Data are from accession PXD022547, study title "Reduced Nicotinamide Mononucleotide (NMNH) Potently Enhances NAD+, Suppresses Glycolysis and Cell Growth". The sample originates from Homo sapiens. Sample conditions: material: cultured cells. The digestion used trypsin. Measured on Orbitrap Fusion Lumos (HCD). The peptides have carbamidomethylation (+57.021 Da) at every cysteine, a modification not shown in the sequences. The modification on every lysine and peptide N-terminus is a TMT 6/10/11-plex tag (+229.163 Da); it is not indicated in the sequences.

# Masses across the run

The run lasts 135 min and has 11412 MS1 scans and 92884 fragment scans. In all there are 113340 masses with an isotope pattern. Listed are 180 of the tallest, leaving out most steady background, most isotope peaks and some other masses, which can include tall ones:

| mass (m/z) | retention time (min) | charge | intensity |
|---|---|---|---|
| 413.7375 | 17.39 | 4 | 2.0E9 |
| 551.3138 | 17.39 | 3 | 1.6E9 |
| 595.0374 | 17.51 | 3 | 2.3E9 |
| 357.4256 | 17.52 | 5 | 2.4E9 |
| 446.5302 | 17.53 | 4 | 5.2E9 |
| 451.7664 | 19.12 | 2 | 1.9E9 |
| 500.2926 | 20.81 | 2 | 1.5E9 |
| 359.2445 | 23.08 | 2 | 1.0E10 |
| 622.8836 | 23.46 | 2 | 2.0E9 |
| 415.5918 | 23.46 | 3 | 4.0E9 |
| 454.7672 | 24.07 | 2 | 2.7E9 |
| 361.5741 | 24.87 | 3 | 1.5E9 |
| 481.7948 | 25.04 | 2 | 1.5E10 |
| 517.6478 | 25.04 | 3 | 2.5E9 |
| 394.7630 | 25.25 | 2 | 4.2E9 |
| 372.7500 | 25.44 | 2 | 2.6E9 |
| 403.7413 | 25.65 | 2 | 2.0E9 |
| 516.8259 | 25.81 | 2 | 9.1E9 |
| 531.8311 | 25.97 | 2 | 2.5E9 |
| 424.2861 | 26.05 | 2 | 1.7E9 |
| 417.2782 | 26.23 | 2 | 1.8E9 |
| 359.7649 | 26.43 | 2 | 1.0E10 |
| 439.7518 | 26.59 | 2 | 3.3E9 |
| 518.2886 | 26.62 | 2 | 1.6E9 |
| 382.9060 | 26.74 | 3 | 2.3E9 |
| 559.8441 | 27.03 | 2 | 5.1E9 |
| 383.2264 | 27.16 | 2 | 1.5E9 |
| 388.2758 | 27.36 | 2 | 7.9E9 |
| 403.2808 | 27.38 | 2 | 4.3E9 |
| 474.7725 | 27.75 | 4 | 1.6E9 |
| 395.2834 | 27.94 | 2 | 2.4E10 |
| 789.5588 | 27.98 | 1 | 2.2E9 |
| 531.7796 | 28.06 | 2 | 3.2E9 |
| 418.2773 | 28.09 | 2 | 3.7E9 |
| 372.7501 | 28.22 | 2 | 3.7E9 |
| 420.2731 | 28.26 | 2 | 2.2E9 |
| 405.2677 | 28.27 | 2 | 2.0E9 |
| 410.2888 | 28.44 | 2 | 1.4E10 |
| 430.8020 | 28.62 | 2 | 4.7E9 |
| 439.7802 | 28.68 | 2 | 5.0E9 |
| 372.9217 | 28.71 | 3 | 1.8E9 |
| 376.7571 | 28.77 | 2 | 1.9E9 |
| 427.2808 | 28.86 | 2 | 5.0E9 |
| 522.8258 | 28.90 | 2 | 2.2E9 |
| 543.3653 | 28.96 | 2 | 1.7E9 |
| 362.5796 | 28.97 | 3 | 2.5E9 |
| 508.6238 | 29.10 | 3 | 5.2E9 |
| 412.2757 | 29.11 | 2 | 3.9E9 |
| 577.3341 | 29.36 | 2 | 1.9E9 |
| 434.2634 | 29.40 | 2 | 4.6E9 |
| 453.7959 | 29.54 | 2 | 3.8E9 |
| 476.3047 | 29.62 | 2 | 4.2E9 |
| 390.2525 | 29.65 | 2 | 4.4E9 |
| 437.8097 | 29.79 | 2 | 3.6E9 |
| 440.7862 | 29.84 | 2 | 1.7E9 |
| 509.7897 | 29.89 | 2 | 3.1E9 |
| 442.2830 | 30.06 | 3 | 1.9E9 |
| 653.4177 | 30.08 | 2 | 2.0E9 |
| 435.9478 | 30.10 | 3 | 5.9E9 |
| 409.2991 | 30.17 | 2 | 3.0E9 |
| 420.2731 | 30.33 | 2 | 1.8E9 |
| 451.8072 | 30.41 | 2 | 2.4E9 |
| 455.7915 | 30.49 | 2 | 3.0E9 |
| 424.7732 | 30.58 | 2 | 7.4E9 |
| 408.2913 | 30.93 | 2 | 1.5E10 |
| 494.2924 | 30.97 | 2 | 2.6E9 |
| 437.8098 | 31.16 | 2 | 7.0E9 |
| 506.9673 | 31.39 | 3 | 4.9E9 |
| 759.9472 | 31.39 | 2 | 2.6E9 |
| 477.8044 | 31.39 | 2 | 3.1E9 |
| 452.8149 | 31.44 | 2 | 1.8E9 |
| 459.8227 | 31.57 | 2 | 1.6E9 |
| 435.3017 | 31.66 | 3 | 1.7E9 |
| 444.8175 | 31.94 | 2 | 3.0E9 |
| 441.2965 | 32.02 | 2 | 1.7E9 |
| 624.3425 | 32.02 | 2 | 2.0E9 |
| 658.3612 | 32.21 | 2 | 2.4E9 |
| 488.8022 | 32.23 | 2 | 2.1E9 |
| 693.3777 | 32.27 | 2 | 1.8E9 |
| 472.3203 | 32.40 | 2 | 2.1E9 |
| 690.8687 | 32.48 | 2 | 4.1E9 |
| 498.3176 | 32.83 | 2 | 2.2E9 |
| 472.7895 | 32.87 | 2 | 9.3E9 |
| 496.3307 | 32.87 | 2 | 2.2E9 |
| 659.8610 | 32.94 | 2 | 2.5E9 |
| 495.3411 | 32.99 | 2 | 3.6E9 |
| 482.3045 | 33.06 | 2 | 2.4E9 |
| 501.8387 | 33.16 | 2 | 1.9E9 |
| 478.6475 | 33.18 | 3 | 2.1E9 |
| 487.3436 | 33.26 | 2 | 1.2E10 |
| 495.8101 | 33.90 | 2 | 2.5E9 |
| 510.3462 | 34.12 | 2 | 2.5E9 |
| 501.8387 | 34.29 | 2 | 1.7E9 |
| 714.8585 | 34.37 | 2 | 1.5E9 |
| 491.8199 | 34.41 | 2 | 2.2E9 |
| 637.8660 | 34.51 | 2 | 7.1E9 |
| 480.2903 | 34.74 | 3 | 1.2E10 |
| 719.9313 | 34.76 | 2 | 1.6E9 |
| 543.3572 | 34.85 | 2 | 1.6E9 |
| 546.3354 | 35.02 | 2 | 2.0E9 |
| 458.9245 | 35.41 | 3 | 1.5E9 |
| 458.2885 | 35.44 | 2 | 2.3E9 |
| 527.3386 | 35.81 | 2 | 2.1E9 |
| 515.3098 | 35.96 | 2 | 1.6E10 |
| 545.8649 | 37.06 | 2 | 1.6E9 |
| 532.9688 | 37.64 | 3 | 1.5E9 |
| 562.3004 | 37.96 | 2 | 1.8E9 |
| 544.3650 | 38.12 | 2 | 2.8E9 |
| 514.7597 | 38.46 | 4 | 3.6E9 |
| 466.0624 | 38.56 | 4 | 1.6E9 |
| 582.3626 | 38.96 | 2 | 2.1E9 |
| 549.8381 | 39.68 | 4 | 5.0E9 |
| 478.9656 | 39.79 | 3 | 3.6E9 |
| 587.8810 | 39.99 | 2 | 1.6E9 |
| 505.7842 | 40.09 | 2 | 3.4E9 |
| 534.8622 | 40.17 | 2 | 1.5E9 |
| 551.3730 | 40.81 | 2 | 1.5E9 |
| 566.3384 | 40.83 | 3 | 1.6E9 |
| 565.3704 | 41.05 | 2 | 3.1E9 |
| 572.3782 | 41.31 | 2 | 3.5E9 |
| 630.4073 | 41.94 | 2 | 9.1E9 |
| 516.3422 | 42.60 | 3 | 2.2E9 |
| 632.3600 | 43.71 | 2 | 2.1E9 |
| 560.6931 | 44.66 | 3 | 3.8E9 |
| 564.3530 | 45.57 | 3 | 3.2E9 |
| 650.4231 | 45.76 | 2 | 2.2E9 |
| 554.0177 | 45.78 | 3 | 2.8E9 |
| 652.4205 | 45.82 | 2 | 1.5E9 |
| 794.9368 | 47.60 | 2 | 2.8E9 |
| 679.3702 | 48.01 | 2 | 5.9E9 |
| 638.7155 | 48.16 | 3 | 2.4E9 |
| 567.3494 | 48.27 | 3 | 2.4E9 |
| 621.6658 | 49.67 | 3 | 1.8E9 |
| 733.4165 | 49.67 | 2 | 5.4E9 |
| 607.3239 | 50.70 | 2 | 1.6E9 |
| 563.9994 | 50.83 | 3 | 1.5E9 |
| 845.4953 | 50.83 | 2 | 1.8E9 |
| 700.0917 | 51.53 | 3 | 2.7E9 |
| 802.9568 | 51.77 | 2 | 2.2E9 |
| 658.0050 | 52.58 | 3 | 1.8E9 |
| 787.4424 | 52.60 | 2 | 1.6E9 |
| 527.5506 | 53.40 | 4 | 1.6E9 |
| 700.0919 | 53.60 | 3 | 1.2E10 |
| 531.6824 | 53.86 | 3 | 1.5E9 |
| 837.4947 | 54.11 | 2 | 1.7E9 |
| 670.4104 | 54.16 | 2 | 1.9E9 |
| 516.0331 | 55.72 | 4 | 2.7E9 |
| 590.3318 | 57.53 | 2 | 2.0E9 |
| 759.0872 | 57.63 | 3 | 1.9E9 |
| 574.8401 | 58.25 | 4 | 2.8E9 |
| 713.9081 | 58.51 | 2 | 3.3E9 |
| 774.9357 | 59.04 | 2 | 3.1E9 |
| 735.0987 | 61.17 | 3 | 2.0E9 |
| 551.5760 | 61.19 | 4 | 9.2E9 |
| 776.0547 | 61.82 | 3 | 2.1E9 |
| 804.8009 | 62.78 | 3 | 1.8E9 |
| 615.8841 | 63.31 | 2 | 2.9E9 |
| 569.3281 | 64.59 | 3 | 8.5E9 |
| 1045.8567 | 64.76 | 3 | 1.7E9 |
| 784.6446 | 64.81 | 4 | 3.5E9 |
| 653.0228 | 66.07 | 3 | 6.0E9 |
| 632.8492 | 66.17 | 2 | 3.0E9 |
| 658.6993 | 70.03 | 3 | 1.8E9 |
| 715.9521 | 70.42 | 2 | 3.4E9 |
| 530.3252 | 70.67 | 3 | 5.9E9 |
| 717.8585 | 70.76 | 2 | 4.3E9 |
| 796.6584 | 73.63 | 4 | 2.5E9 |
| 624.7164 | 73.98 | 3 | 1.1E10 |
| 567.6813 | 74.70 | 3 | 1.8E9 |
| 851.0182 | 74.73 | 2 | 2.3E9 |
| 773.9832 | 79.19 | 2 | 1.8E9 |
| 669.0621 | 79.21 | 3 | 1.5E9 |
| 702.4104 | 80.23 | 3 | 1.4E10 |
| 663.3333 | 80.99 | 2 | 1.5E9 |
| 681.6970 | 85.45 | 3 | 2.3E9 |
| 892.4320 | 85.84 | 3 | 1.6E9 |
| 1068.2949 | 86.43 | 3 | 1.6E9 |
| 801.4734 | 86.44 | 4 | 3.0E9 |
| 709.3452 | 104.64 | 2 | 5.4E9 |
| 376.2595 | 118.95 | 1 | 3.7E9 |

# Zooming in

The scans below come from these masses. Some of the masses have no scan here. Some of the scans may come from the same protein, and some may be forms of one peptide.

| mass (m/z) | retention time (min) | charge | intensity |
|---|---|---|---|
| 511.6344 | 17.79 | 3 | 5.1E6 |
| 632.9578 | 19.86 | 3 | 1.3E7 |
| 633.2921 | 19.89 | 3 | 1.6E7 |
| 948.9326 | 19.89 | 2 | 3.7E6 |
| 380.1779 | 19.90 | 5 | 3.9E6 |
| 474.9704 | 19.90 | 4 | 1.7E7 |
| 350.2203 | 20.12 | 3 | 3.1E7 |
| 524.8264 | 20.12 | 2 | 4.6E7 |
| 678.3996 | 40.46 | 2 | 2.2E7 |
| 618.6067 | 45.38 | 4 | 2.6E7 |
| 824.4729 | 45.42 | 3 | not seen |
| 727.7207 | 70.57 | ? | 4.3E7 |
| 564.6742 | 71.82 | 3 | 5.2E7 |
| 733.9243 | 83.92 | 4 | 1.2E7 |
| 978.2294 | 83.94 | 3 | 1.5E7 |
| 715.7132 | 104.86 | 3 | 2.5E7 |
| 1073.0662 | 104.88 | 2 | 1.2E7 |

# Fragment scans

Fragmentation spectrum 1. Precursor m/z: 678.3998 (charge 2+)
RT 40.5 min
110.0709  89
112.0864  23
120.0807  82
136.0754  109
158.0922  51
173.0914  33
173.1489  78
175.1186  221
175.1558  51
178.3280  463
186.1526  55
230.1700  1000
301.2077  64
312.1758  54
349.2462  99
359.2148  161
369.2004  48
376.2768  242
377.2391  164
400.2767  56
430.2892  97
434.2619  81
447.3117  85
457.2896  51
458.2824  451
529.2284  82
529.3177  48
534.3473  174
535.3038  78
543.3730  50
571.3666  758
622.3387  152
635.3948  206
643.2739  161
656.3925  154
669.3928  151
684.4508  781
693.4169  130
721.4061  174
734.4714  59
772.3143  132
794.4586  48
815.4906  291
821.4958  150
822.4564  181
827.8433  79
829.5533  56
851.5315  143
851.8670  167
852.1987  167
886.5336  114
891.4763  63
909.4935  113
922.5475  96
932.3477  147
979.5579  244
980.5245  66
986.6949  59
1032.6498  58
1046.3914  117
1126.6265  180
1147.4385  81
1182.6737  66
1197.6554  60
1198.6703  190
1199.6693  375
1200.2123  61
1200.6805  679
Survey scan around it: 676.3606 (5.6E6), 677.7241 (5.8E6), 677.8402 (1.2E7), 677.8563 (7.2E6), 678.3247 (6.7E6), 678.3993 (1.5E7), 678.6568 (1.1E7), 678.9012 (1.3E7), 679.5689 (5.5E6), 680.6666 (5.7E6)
Top candidate: FGTSVTSAK, 99%
Peak annotations:
120.0807	immonium F
230.1700	tag ion
349.2462	a1
359.2148	y5-NH3 2+
376.2768	y1
377.2391	b1
430.2892	y2-NH3
434.2619	b2
447.3117	y2
534.3473	y3
535.3038	b3
622.3387	b4
635.3948	y4
669.3928	precursor-H2O 2+
693.4169	a5
721.4061	b5
734.4714	y5
794.4586	a6
821.4958	y6
822.4564	b6
891.4763	b7-H2O
909.4935	b7
922.5475	y7
979.5579	y8
980.5245	b8

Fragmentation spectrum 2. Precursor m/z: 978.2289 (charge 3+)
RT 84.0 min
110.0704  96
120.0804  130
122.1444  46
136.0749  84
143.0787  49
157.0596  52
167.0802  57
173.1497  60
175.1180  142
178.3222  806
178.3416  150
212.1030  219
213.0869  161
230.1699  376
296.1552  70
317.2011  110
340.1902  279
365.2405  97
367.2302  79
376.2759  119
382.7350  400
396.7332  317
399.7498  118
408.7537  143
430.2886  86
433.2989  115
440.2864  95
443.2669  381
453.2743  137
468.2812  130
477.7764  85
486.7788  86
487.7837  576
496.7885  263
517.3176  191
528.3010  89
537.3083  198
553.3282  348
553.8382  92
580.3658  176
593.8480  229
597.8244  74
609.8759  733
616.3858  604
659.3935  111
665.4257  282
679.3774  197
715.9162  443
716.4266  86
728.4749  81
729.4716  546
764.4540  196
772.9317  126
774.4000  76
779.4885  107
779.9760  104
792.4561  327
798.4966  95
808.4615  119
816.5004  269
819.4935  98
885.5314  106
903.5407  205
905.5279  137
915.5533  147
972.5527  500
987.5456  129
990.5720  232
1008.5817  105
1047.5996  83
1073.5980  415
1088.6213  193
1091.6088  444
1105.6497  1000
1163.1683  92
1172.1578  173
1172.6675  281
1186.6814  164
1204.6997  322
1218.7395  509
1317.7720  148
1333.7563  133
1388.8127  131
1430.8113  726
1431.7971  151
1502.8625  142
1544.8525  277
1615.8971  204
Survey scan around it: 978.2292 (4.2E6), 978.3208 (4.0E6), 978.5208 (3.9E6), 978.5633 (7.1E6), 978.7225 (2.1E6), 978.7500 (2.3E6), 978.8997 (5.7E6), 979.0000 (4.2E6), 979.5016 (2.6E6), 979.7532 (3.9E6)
Top candidate: SLSVLSSSTIIANPDIPEAYKLR, 99%
Peak annotations:
136.0749	immonium Y
175.1180	y1
212.1030	int(NP)
213.0869	int(PD)
230.1699	tag ion
317.2011	b1
430.2886	b2
440.2864	y5 2+
517.3176	b3
553.3282	y7 2+
609.8759	y8 2+
616.3858	b4
715.9162	y10 2+
729.4716	b5
772.9317	y11 2+
798.4966	b6-H2O
808.4615	y12 2+
816.5004	b6
885.5314	b7-H2O
903.5407	b7
972.5527	precursor-NH3 3+
990.5720	b8
1073.5980	b9-H2O
1088.6213	y7-NH3
1091.6088	b9
1105.6497	y7
1186.6814	b10-H2O
1204.6997	b10
1218.7395	y8
1317.7720	b11
1333.7563	y9
1388.8127	b12
1430.8113	y10
1502.8625	b13
1544.8525	y11
1615.8971	y12

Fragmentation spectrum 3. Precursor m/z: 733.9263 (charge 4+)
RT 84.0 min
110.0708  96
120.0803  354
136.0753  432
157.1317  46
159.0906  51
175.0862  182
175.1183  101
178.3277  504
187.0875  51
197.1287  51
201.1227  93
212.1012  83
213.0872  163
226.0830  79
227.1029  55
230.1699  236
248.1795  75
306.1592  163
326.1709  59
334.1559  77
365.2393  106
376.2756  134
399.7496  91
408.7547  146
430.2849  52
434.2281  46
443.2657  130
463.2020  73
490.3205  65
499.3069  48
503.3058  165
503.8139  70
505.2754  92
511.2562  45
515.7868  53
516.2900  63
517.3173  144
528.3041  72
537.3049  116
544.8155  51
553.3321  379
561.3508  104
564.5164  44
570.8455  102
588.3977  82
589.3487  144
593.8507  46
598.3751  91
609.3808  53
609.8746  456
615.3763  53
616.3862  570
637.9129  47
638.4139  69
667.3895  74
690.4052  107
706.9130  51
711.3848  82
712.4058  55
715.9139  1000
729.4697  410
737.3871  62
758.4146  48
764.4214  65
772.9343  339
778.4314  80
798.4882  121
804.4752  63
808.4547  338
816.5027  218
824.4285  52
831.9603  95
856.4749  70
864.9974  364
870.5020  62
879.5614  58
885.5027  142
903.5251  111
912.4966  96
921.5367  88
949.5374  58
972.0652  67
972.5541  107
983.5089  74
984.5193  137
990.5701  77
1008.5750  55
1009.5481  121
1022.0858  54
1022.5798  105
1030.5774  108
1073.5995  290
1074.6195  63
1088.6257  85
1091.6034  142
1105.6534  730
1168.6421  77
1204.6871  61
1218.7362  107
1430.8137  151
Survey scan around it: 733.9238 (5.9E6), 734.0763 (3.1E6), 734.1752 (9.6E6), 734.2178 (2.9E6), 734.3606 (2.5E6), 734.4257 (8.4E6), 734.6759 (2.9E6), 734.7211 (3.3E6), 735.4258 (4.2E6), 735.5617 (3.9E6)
Same neutral mass as scan 2, in a different charge state and at about the same time. The peaks in common include that scan's y7, y7 2+, y8, y8 2+, y10, y10 2+, y11 2+ and y12 2+.
Top candidate: SLSVLSSSTIIANPDIPEAYKLR, 99%
Peak annotations:
136.0753	immonium Y
175.1183	y1
201.1227	int(LS)
212.1012	int(NP)
213.0872	int(PD)
227.1029	int(PE)
230.1699	tag ion
326.1709	int(PDI)
430.2849	b2
499.3069	b3-H2O
517.3173	b3
544.8155	y7-NH3 2+
553.3321	y7 2+
598.3751	b4-H2O
609.8746	y8 2+
616.3862	b4
667.3895	y9 2+
706.9130	y10-H2O 2+
715.9139	y10 2+
729.4697	b5
764.4214	y11-NH3 2+
772.9343	y11 2+
798.4882	b6-H2O
808.4547	y12 2+
816.5027	b6
856.4749	y13-NH3 2+
864.9974	y13 2+
879.5614	y5
903.5251	b7
921.5367	y14 2+
972.0652	y15 2+
972.5541	b8-H2O
990.5701	b8
1073.5995	b9-H2O
1088.6257	y7-NH3
1091.6034	b9
1105.6534	y7
1204.6871	b10
1218.7362	y8
1430.8137	y10
Likely also present: FMQTFVLAPEGSVANK (3+, m/z 733.07): y1 376.2756, y2 490.3205, y3 561.3508, b4 737.3871, y6 804.4752, y8 1030.5774

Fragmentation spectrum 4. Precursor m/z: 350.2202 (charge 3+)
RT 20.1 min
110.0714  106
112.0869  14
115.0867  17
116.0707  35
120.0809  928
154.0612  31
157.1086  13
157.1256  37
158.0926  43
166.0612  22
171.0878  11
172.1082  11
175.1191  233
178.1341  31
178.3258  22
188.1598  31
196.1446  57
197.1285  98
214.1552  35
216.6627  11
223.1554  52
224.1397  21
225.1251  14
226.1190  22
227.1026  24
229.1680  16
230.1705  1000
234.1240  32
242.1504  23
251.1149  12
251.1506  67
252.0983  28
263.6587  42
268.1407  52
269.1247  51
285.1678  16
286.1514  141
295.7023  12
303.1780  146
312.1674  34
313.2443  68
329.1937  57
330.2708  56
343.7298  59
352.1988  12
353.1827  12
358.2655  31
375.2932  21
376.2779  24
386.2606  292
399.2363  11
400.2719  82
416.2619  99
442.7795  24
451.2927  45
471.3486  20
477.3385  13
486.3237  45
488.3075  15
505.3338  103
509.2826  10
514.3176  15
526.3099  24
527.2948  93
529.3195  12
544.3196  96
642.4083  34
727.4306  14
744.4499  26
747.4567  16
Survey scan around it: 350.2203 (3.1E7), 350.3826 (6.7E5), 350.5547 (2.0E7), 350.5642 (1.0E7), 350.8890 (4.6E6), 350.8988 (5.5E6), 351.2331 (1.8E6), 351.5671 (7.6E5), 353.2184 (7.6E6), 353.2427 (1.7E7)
Top candidate: unassigned

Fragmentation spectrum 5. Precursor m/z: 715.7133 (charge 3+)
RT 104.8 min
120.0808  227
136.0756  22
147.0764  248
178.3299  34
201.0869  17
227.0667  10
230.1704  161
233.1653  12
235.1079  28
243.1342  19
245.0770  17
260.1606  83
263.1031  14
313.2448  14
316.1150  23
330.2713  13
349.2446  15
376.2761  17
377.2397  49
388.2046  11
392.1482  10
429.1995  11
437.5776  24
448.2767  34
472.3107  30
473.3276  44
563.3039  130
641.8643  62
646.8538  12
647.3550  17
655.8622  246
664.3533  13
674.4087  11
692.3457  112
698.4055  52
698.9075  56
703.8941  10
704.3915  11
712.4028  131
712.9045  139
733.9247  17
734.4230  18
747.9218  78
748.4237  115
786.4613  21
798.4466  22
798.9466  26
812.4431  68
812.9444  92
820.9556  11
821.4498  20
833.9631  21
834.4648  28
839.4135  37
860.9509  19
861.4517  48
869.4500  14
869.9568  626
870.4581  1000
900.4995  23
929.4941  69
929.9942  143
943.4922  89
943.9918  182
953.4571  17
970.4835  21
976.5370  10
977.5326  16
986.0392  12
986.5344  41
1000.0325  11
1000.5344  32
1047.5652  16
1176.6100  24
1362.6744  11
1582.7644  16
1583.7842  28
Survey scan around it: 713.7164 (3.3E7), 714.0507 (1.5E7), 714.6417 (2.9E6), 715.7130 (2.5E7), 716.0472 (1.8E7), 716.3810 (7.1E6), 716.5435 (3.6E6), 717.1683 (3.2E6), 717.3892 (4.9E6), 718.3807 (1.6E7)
Top candidate: FADEFNKLAEDFLQ, 99%
Peak annotations:
120.0808	immonium F
147.0764	y1
201.0869	int(AE)
227.0667	int(DE-H2O)
230.1704	tag ion
235.1079	int(DF-CO)
243.1342	y2-NH3
245.0770	int(DE)
260.1606	y2
263.1031	int(DF)
316.1150	int(ADE)
349.2446	a1
377.2397	b1
392.1482	int(DEF)
429.1995	int(LAED)
448.2767	b2
472.3107	int(NK)
563.3039	b3
646.8538	b7-H2O 2+
647.3550	b7-H2O 2+ 13C
655.8622	b7 2+
664.3533	a4
692.3457	b4
703.8941	b8-NH3 2+
704.3915	b8-NH3 2+ 13C
712.4028	b8 2+
712.9045	b8 2+ 13C
747.9218	b9 2+
748.4237	int(EFNK)
812.4431	b10 2+
812.9444	b10 2+ 13C
839.4135	b5
860.9509	b11-H2O 2+
861.4517	b11-NH3 2+
869.9568	b11 2+
870.4581	b11 2+ 13C
943.4922	b12 2+
943.9918	b12 2+ 13C
953.4571	b6
1000.0325	b13 2+

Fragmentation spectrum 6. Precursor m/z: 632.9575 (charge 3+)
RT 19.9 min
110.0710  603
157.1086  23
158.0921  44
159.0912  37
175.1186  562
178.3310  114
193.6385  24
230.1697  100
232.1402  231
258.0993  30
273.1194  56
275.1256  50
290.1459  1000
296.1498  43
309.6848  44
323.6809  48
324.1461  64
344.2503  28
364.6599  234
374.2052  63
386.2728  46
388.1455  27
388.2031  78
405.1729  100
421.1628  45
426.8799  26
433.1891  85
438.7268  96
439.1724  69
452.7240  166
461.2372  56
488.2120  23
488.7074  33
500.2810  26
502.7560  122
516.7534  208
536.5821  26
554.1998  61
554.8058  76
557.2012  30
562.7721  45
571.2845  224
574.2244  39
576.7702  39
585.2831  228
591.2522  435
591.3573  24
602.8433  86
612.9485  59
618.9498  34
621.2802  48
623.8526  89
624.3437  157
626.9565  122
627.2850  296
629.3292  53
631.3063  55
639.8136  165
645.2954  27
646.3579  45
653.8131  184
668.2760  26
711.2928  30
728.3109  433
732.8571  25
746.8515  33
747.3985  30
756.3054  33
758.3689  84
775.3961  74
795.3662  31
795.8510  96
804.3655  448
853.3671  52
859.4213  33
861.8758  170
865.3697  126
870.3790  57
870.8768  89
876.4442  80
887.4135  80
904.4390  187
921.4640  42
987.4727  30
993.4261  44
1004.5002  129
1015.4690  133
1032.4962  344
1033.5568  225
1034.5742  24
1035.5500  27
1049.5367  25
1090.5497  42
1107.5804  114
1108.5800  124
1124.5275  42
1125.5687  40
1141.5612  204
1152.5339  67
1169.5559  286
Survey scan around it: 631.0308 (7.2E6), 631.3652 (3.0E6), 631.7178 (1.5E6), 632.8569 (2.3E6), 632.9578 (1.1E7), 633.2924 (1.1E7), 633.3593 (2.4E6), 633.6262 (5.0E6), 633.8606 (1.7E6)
Top candidate: RMEEEQHHWDDR, 99%
Peak annotations:
110.0710	immonium H
157.1086	y1-H2O
158.0921	y1-NH3
159.0912	immonium W
175.1186	y1
193.6385	b1 2+
230.1697	tag ion
273.1194	y2-NH3
275.1256	int(HH)
290.1459	y2
296.1498	int(HW-CO)
323.6809	b3 2+
324.1461	int(HW)
364.6599	y5 2+
386.2728	b1
388.1455	y3-NH3
388.2031	b4 2+
405.1729	y3
433.1891	y6 2+
439.1724	int(HWD)
452.7240	b5 2+
488.2120	y7-H2O 2+
488.7074	y7-NH3 2+
500.2810	b2-NH3
516.7534	b6 2+
554.1998	int(HWDD)
574.2244	y4-NH3
576.7702	b7-NH3 2+
585.2831	b7 2+
591.2522	y4
626.9565	precursor-H2O 3+
627.2850	precursor-NH3 3+
629.3292	b3-NH3
645.2954	b8-NH3 2+
646.3579	b3
653.8131	b8 2+
728.3109	y5
746.8515	b9 2+
747.3985	a4
756.3054	y11 2+
758.3689	b4-NH3
775.3961	b4
795.3662	b10-H2O 2+
795.8510	b10-NH3 2+
804.3655	b10 2+
853.3671	b11-NH3 2+
861.8758	b11 2+
865.3697	y6
876.4442	a5
887.4135	b5-NH3
904.4390	b5
993.4261	y7
1004.5002	a6
1015.4690	b6-NH3
1032.4962	b6
1141.5612	a7
1152.5339	b7-NH3
1169.5559	b7

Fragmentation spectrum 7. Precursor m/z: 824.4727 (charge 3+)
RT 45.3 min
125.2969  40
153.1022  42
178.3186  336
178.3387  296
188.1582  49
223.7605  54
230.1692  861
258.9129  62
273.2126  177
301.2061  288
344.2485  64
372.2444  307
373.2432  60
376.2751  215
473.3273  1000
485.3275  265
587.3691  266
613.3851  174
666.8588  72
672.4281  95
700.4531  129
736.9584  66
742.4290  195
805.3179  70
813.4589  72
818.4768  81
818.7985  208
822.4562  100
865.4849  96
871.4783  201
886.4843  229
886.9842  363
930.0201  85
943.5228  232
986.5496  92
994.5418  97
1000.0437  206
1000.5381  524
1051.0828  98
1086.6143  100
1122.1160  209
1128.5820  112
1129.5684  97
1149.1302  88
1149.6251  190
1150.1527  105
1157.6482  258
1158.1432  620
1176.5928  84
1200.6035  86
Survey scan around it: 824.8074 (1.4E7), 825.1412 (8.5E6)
Top candidate: AALQEEEQASKQINPK, 99%
Peak annotations:
230.1692	tag ion
273.2126	a1
301.2061	b1
344.2485	a2
372.2444	b2
376.2751	y1
473.3273	y2
485.3275	b3
587.3691	y3
613.3851	b4
672.4281	y8 2+
700.4531	y4
742.4290	b5
813.4589	b11-H2O 2+
818.4768	precursor-H2O 3+
818.7985	precursor-NH3 3+
822.4562	b11 2+
865.4849	y11 2+
871.4783	b6
886.4843	b12 2+
886.9842	b12 2+ 13C
930.0201	y12 2+
1000.0437	b14 2+
1128.5820	b8

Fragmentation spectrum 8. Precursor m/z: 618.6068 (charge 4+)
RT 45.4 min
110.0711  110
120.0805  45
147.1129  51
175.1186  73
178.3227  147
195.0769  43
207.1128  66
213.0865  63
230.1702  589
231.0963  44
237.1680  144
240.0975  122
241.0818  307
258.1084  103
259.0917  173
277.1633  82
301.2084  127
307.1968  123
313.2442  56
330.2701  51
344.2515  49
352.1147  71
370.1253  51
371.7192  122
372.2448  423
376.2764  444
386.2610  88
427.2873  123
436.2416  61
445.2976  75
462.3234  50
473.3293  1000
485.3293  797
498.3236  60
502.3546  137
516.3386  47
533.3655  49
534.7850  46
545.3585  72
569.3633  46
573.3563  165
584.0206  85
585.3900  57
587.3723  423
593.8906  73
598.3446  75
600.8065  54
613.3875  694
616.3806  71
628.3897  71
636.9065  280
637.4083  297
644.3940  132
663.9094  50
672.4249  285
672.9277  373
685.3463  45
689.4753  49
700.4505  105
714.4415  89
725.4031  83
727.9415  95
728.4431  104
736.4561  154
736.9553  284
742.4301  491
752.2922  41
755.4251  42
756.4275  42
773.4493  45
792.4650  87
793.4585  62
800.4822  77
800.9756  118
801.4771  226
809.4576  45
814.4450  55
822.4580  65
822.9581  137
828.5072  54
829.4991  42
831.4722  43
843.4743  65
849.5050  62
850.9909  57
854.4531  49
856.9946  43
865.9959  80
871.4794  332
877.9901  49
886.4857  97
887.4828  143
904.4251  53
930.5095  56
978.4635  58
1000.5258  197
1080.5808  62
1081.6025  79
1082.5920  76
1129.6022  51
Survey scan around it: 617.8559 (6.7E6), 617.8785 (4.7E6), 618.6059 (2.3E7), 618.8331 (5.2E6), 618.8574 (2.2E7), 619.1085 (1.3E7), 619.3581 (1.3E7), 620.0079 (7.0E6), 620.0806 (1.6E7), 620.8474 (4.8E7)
Same neutral mass as scan 7, at another charge and at about the same time. Recurring here: that scan's b6, b11 2+, b12 2+, y1, y2, y3, y4 and y8 2+.
Top candidate: AALQEEEQASKQINPK, 99%
Peak annotations:
230.1702	tag ion
231.0963	int(EE-CO)
237.1680	y2 2+
240.0975	int(QE-H2O)
241.0818	int(EE-H2O)
258.1084	int(QE)
259.0917	int(EE)
301.2084	b1
344.2515	a2
372.2448	b2
376.2764	y1
427.2873	int(SK-H2O)
445.2976	int(SK)
473.3293	y2
485.3293	b3
498.3236	int(ASK-H2O)
516.3386	int(ASK)
569.3633	y3-H2O
573.3563	int(SKQ)
585.3900	a4
587.3723	y3
613.3875	b4
628.3897	y7-NH3 2+
636.9065	y7 2+
637.4083	y7 2+ 13C
644.3940	int(QASK)
663.9094	y8-NH3 2+
672.4249	y8 2+
672.9277	y8 2+ 13C
700.4505	y4
725.4031	b5-NH3
727.9415	y9-NH3 2+
728.4431	y9-NH3 2+ 13C
736.4561	y9 2+
742.4301	b5
792.4650	y10-NH3 2+
800.9756	y10 2+
801.4771	y10 2+ 13C
822.4580	b11 2+
828.5072	y5
843.4743	a6
854.4531	b6-NH3
871.4794	b6
886.4857	b12 2+
1000.5258	b7

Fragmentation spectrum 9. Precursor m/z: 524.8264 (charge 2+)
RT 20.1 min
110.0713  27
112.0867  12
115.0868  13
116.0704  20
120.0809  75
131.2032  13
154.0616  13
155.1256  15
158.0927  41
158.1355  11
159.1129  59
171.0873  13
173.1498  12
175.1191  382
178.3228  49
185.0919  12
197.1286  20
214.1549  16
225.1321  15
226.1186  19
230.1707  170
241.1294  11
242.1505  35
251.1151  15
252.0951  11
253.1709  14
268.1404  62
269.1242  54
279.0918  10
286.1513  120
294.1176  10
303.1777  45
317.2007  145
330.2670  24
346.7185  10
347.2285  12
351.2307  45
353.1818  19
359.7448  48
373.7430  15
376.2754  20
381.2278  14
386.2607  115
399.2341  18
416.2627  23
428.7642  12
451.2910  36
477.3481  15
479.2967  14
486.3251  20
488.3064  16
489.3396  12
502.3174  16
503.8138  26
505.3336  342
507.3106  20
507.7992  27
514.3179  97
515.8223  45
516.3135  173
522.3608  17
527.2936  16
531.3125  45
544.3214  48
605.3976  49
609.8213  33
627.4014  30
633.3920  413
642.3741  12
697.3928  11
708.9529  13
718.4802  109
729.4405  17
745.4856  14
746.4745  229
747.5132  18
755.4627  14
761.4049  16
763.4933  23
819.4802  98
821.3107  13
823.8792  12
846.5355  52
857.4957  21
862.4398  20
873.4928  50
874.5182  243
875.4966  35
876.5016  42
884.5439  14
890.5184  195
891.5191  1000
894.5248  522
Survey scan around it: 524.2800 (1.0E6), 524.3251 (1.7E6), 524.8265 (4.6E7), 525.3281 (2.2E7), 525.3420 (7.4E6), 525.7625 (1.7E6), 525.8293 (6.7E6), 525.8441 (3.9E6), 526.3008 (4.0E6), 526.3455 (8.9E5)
Top candidate: none found

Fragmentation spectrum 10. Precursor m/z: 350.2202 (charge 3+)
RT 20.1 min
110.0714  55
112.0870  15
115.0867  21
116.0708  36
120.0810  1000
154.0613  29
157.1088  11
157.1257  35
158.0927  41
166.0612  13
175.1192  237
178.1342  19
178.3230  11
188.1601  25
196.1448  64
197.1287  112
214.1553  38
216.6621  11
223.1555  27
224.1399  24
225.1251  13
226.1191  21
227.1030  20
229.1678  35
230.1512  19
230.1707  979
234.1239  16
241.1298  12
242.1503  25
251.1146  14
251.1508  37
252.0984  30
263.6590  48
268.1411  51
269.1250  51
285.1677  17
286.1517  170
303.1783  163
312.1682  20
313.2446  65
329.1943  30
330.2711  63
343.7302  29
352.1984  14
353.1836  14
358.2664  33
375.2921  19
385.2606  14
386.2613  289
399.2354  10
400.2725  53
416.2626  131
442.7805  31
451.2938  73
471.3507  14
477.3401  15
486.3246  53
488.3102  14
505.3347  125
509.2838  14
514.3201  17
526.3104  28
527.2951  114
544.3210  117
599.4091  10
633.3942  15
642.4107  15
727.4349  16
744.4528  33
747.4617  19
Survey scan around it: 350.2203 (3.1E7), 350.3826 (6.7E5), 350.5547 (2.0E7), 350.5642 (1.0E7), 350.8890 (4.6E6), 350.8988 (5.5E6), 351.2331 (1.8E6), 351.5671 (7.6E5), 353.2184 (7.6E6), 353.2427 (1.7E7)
Top candidate: no reliable match

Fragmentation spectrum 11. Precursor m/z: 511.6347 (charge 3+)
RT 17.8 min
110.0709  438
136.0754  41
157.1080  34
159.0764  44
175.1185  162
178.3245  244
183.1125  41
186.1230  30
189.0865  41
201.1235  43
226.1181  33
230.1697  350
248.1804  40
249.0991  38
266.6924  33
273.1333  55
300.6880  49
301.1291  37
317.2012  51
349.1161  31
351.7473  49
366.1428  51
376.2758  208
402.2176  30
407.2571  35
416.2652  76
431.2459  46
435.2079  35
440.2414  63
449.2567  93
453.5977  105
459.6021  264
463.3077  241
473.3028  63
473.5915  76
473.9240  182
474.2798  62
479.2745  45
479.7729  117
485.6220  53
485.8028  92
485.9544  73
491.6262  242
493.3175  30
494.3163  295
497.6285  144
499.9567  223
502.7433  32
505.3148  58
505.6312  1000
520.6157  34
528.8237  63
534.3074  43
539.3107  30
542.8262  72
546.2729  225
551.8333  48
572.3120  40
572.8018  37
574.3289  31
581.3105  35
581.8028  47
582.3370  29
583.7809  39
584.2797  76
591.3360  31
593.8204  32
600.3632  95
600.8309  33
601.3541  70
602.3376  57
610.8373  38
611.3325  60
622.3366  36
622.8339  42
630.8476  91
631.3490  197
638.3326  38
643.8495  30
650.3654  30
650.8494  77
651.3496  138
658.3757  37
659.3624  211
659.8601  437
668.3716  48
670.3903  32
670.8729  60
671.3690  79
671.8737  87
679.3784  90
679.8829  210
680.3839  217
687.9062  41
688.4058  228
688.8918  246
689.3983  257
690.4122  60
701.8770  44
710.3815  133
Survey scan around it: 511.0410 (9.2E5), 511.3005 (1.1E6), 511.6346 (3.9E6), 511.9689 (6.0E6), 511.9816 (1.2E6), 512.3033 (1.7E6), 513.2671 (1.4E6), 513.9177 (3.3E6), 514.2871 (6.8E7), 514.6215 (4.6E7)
Top candidate: SNN[Deamidated]REVAKR, 99%
Peak annotations:
157.1080	y1-H2O
175.1185	y1
230.1697	tag ion
266.6924	y2 2+
317.2012	b1
351.7473	y4 2+
407.2571	y5-H2O 2+
416.2652	y5 2+
431.2459	b2
485.8028	y6-NH3 2+
494.3163	y6 2+
505.6312	precursor-H2O 3+
542.8262	y7-H2O 2+
546.2729	b3
551.8333	y7 2+
671.3690	b8-NH3 2+
671.8737	b8-NH3 2+ 13C
679.8829	b8 2+
680.3839	b8 2+ 13C

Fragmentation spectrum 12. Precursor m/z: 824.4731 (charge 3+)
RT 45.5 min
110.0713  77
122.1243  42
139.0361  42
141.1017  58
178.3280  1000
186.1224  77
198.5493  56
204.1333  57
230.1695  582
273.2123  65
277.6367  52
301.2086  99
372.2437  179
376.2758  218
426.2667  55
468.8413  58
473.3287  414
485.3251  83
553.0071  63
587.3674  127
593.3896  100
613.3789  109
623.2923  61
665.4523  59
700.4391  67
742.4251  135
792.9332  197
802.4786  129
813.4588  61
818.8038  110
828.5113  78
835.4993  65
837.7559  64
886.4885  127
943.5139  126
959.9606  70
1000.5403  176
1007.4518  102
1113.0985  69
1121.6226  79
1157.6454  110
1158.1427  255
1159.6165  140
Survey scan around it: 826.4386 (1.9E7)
The same neutral mass as scan 8, at another charge and at about the same time. Shared peaks include that scan's b3, b4, b5, b12 2+, y1, y2, y3 and y5.
Top candidate: AALQEEEQASKQINPK, 99%
Peak annotations:
230.1695	tag ion
273.2123	a1
301.2086	b1
372.2437	b2
376.2758	y1
473.3287	y2
485.3251	b3
587.3674	y3
593.3896	y6 2+
613.3789	b4
742.4251	b5
813.4588	b11-H2O 2+
818.8038	precursor-NH3 3+
828.5113	y5
886.4885	b12 2+

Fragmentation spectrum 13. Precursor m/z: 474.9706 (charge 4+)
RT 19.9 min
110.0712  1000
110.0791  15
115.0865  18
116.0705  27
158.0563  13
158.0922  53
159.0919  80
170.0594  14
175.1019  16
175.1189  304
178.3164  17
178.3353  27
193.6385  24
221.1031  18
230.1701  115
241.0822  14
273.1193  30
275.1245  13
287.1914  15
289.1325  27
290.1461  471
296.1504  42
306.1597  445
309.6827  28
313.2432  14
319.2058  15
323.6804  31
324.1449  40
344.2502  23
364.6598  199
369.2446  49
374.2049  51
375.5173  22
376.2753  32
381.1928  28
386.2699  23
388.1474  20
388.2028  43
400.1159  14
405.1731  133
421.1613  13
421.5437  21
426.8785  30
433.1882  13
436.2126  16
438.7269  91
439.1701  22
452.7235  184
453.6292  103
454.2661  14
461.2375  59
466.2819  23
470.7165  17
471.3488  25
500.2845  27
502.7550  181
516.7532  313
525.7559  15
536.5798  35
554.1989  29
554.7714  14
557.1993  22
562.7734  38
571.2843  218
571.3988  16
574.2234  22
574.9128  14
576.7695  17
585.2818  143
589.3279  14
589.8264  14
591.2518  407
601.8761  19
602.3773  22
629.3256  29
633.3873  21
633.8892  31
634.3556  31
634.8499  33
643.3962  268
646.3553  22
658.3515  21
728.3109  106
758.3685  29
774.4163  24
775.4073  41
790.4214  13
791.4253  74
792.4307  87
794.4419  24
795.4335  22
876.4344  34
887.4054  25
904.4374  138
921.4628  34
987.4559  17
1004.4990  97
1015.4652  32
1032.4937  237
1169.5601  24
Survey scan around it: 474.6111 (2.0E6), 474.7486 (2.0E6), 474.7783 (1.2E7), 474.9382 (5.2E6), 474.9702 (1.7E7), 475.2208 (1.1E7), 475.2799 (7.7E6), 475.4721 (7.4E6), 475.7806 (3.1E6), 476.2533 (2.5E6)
Same neutral mass as scan 6, at another charge and at about the same time. The peaks in common include scan 6's b7 2+, y1, y2, y3, y4, y5, y5 2+ and y6 2+.
Top candidate: RMEEEQHHWDDR, 99%
Peak annotations:
110.0712	immonium H
158.0922	y1-NH3
159.0919	immonium W
175.1189	y1
193.6385	b1 2+
230.1701	tag ion
273.1193	y2-NH3
275.1245	int(HH)
290.1461	y2
296.1504	int(HW-CO)
323.6804	b3 2+
324.1449	int(HW)
364.6598	y5 2+
386.2699	b1
388.1474	y3-NH3
388.2028	b4 2+
405.1731	y3
433.1882	y6 2+
436.2126	b8 3+
439.1701	int(HWD)
452.7235	b5 2+
470.7165	precursor-NH3 4+
500.2845	b2-NH3
516.7532	b6 2+
536.5798	b10 3+
554.1989	int(HWDD)
574.2234	y4-NH3
576.7695	b7-NH3 2+
585.2818	b7 2+
591.2518	y4
629.3256	b3-NH3
646.3553	b3
728.3109	y5
758.3685	b4-NH3
887.4054	b5-NH3
904.4374	b5
1004.4990	a6
1015.4652	b6-NH3
1032.4937	b6
1169.5601	b7

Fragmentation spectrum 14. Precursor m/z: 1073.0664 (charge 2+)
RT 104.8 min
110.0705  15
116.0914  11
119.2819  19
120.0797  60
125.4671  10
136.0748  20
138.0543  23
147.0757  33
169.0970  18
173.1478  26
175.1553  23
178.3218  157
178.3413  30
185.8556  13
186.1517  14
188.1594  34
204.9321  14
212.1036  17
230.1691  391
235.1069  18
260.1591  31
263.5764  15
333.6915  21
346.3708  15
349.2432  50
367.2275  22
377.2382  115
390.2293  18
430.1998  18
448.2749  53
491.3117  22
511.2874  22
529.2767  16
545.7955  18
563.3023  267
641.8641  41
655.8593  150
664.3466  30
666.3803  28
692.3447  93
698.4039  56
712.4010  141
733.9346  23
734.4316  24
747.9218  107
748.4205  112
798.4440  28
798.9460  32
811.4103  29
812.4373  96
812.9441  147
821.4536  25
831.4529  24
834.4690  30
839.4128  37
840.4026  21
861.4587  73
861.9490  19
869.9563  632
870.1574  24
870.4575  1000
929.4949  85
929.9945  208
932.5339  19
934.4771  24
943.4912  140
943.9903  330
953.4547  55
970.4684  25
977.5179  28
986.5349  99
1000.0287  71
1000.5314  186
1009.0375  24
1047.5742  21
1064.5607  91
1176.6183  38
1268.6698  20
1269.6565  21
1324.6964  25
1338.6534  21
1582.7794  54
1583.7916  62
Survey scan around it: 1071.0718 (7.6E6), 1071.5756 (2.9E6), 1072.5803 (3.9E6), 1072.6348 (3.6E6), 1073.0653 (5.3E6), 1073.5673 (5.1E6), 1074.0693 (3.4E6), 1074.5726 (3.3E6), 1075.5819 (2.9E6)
Same neutral mass as scan 5, at another charge and at about the same time. Shared peaks include that scan's b8 2+, b9 2+, b10 2+, b11 2+, b12 2+, b13 2+, y1 and y2.
Top candidate: FADEFNKLAEDFLQ, 99%
Peak annotations:
120.0797	immonium F
147.0757	y1
230.1691	tag ion
260.1591	y2
349.2432	a1
377.2382	b1
448.2749	b2
563.3023	b3
655.8593	b7 2+
664.3466	a4
692.3447	b4
712.4010	b8 2+
747.9218	b9 2+
748.4205	int(EFNK)
812.4373	b10 2+
812.9441	b10 2+ 13C
839.4128	b5
869.9563	b11 2+
870.4575	b11 2+ 13C
934.4771	b12-H2O 2+
943.4912	b12 2+
953.4547	b6
1000.0287	b13 2+
1064.5607	precursor-NH3 2+

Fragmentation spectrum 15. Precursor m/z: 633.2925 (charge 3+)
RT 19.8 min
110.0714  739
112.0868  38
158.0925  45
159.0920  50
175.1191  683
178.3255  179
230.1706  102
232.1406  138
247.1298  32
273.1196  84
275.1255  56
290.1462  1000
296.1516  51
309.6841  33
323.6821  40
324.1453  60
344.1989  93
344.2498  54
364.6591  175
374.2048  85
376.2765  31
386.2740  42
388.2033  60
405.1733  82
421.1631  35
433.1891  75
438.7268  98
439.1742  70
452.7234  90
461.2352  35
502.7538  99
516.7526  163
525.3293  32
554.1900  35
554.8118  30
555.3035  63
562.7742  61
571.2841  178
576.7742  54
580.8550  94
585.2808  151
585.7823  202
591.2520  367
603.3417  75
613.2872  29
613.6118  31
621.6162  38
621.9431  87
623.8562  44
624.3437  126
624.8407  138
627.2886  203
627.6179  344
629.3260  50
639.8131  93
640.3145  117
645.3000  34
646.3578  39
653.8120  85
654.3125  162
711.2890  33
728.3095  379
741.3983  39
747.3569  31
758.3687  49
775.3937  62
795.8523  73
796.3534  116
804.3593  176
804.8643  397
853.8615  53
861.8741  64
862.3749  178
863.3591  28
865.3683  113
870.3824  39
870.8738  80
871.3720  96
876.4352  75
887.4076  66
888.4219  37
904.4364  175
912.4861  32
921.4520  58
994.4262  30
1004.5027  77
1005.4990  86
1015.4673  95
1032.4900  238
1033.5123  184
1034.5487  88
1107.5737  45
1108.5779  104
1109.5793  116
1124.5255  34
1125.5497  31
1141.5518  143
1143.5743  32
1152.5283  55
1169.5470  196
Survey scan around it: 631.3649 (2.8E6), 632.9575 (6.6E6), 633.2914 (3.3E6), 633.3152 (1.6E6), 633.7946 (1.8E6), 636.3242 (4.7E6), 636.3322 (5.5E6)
Top candidate: RMEEEQHHWDDR at M+1, 99%
Peak annotations:
110.0714	immonium H
112.0868	immonium R-NH3
158.0925	y1-NH3
159.0920	immonium W
175.1191	y1
230.1706	tag ion
247.1298	int(HH-CO)
273.1196	y2-NH3
275.1255	int(HH)
290.1462	y2
296.1516	int(HW-CO)
323.6821	b3 2+
324.1453	int(HW)
364.6591	y5 2+
386.2740	b1
388.2033	b4 2+
405.1733	y3
433.1891	y6 2+
439.1742	int(HWD)
452.7234	b5 2+
516.7526	b6 2+
576.7742	b7-NH3 2+
585.2808	b7 2+
585.7823	b7 2+ 13C
591.2520	y4
627.2886	precursor-NH3 3+
627.6179	precursor-NH3 3+ 13C
629.3260	b3-NH3
645.3000	b8-NH3 2+
646.3578	b3
653.8120	b8 2+
654.3125	b8 2+ 13C
711.2890	y5-NH3
728.3095	y5
758.3687	b4-NH3
775.3937	b4
795.8523	b10-NH3 2+
796.3534	b10-NH3 2+ 13C
804.3593	b10 2+
804.8643	b10 2+ 13C
861.8741	b11 2+
862.3749	b11 2+ 13C
865.3683	y6
887.4076	b5-NH3
904.4364	b5
1004.5027	a6
1005.4990	a6 13C
1015.4673	b6-NH3
1032.4900	b6
1152.5283	b7-NH3
1169.5470	b7

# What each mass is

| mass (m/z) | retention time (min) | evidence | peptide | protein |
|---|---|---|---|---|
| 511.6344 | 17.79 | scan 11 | SNN[Deamidated]REVAKR | RPA1 |
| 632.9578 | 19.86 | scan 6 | RMEEEQHHWDDR | ZFR |
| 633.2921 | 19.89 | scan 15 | RMEEEQHHWDDR at M+1 | ZFR |
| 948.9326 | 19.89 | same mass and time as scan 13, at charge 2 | RMEEEQHHWDDR | ZFR |
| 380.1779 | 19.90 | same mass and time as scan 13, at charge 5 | RMEEEQHHWDDR | ZFR |
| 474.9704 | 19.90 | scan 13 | RMEEEQHHWDDR | ZFR |
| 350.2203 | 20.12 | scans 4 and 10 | unknown | - |
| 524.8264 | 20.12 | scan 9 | unknown | - |
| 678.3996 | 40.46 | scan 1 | FGTSVTSAK | BPHL |
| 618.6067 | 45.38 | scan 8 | AALQEEEQASKQINPK | KIF2A |
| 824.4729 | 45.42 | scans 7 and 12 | AALQEEEQASKQINPK | KIF2A |
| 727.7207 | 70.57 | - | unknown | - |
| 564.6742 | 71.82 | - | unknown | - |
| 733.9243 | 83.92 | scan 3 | SLSVLSSSTIIANPDIPEAYKLR | RPA1 |
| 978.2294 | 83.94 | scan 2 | SLSVLSSSTIIANPDIPEAYKLR | RPA1 |
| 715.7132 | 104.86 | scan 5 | FADEFNKLAEDFLQ | BPHL |
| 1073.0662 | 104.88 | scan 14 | FADEFNKLAEDFLQ | BPHL |

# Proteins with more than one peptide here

- Scans 1, 5 and 14: 2 peptides of Serine hydrolase BPHL (BPHL, Q86WA6). These scans cover residues 35-43 and 278-291 of its 291 residues.
- Scans 2, 3 and 11: 2 peptides of Replication protein A 70 kDa DNA-binding subunit (RPA1, P27694). These scans cover residues 336-344 and 390-412 of its 616 residues.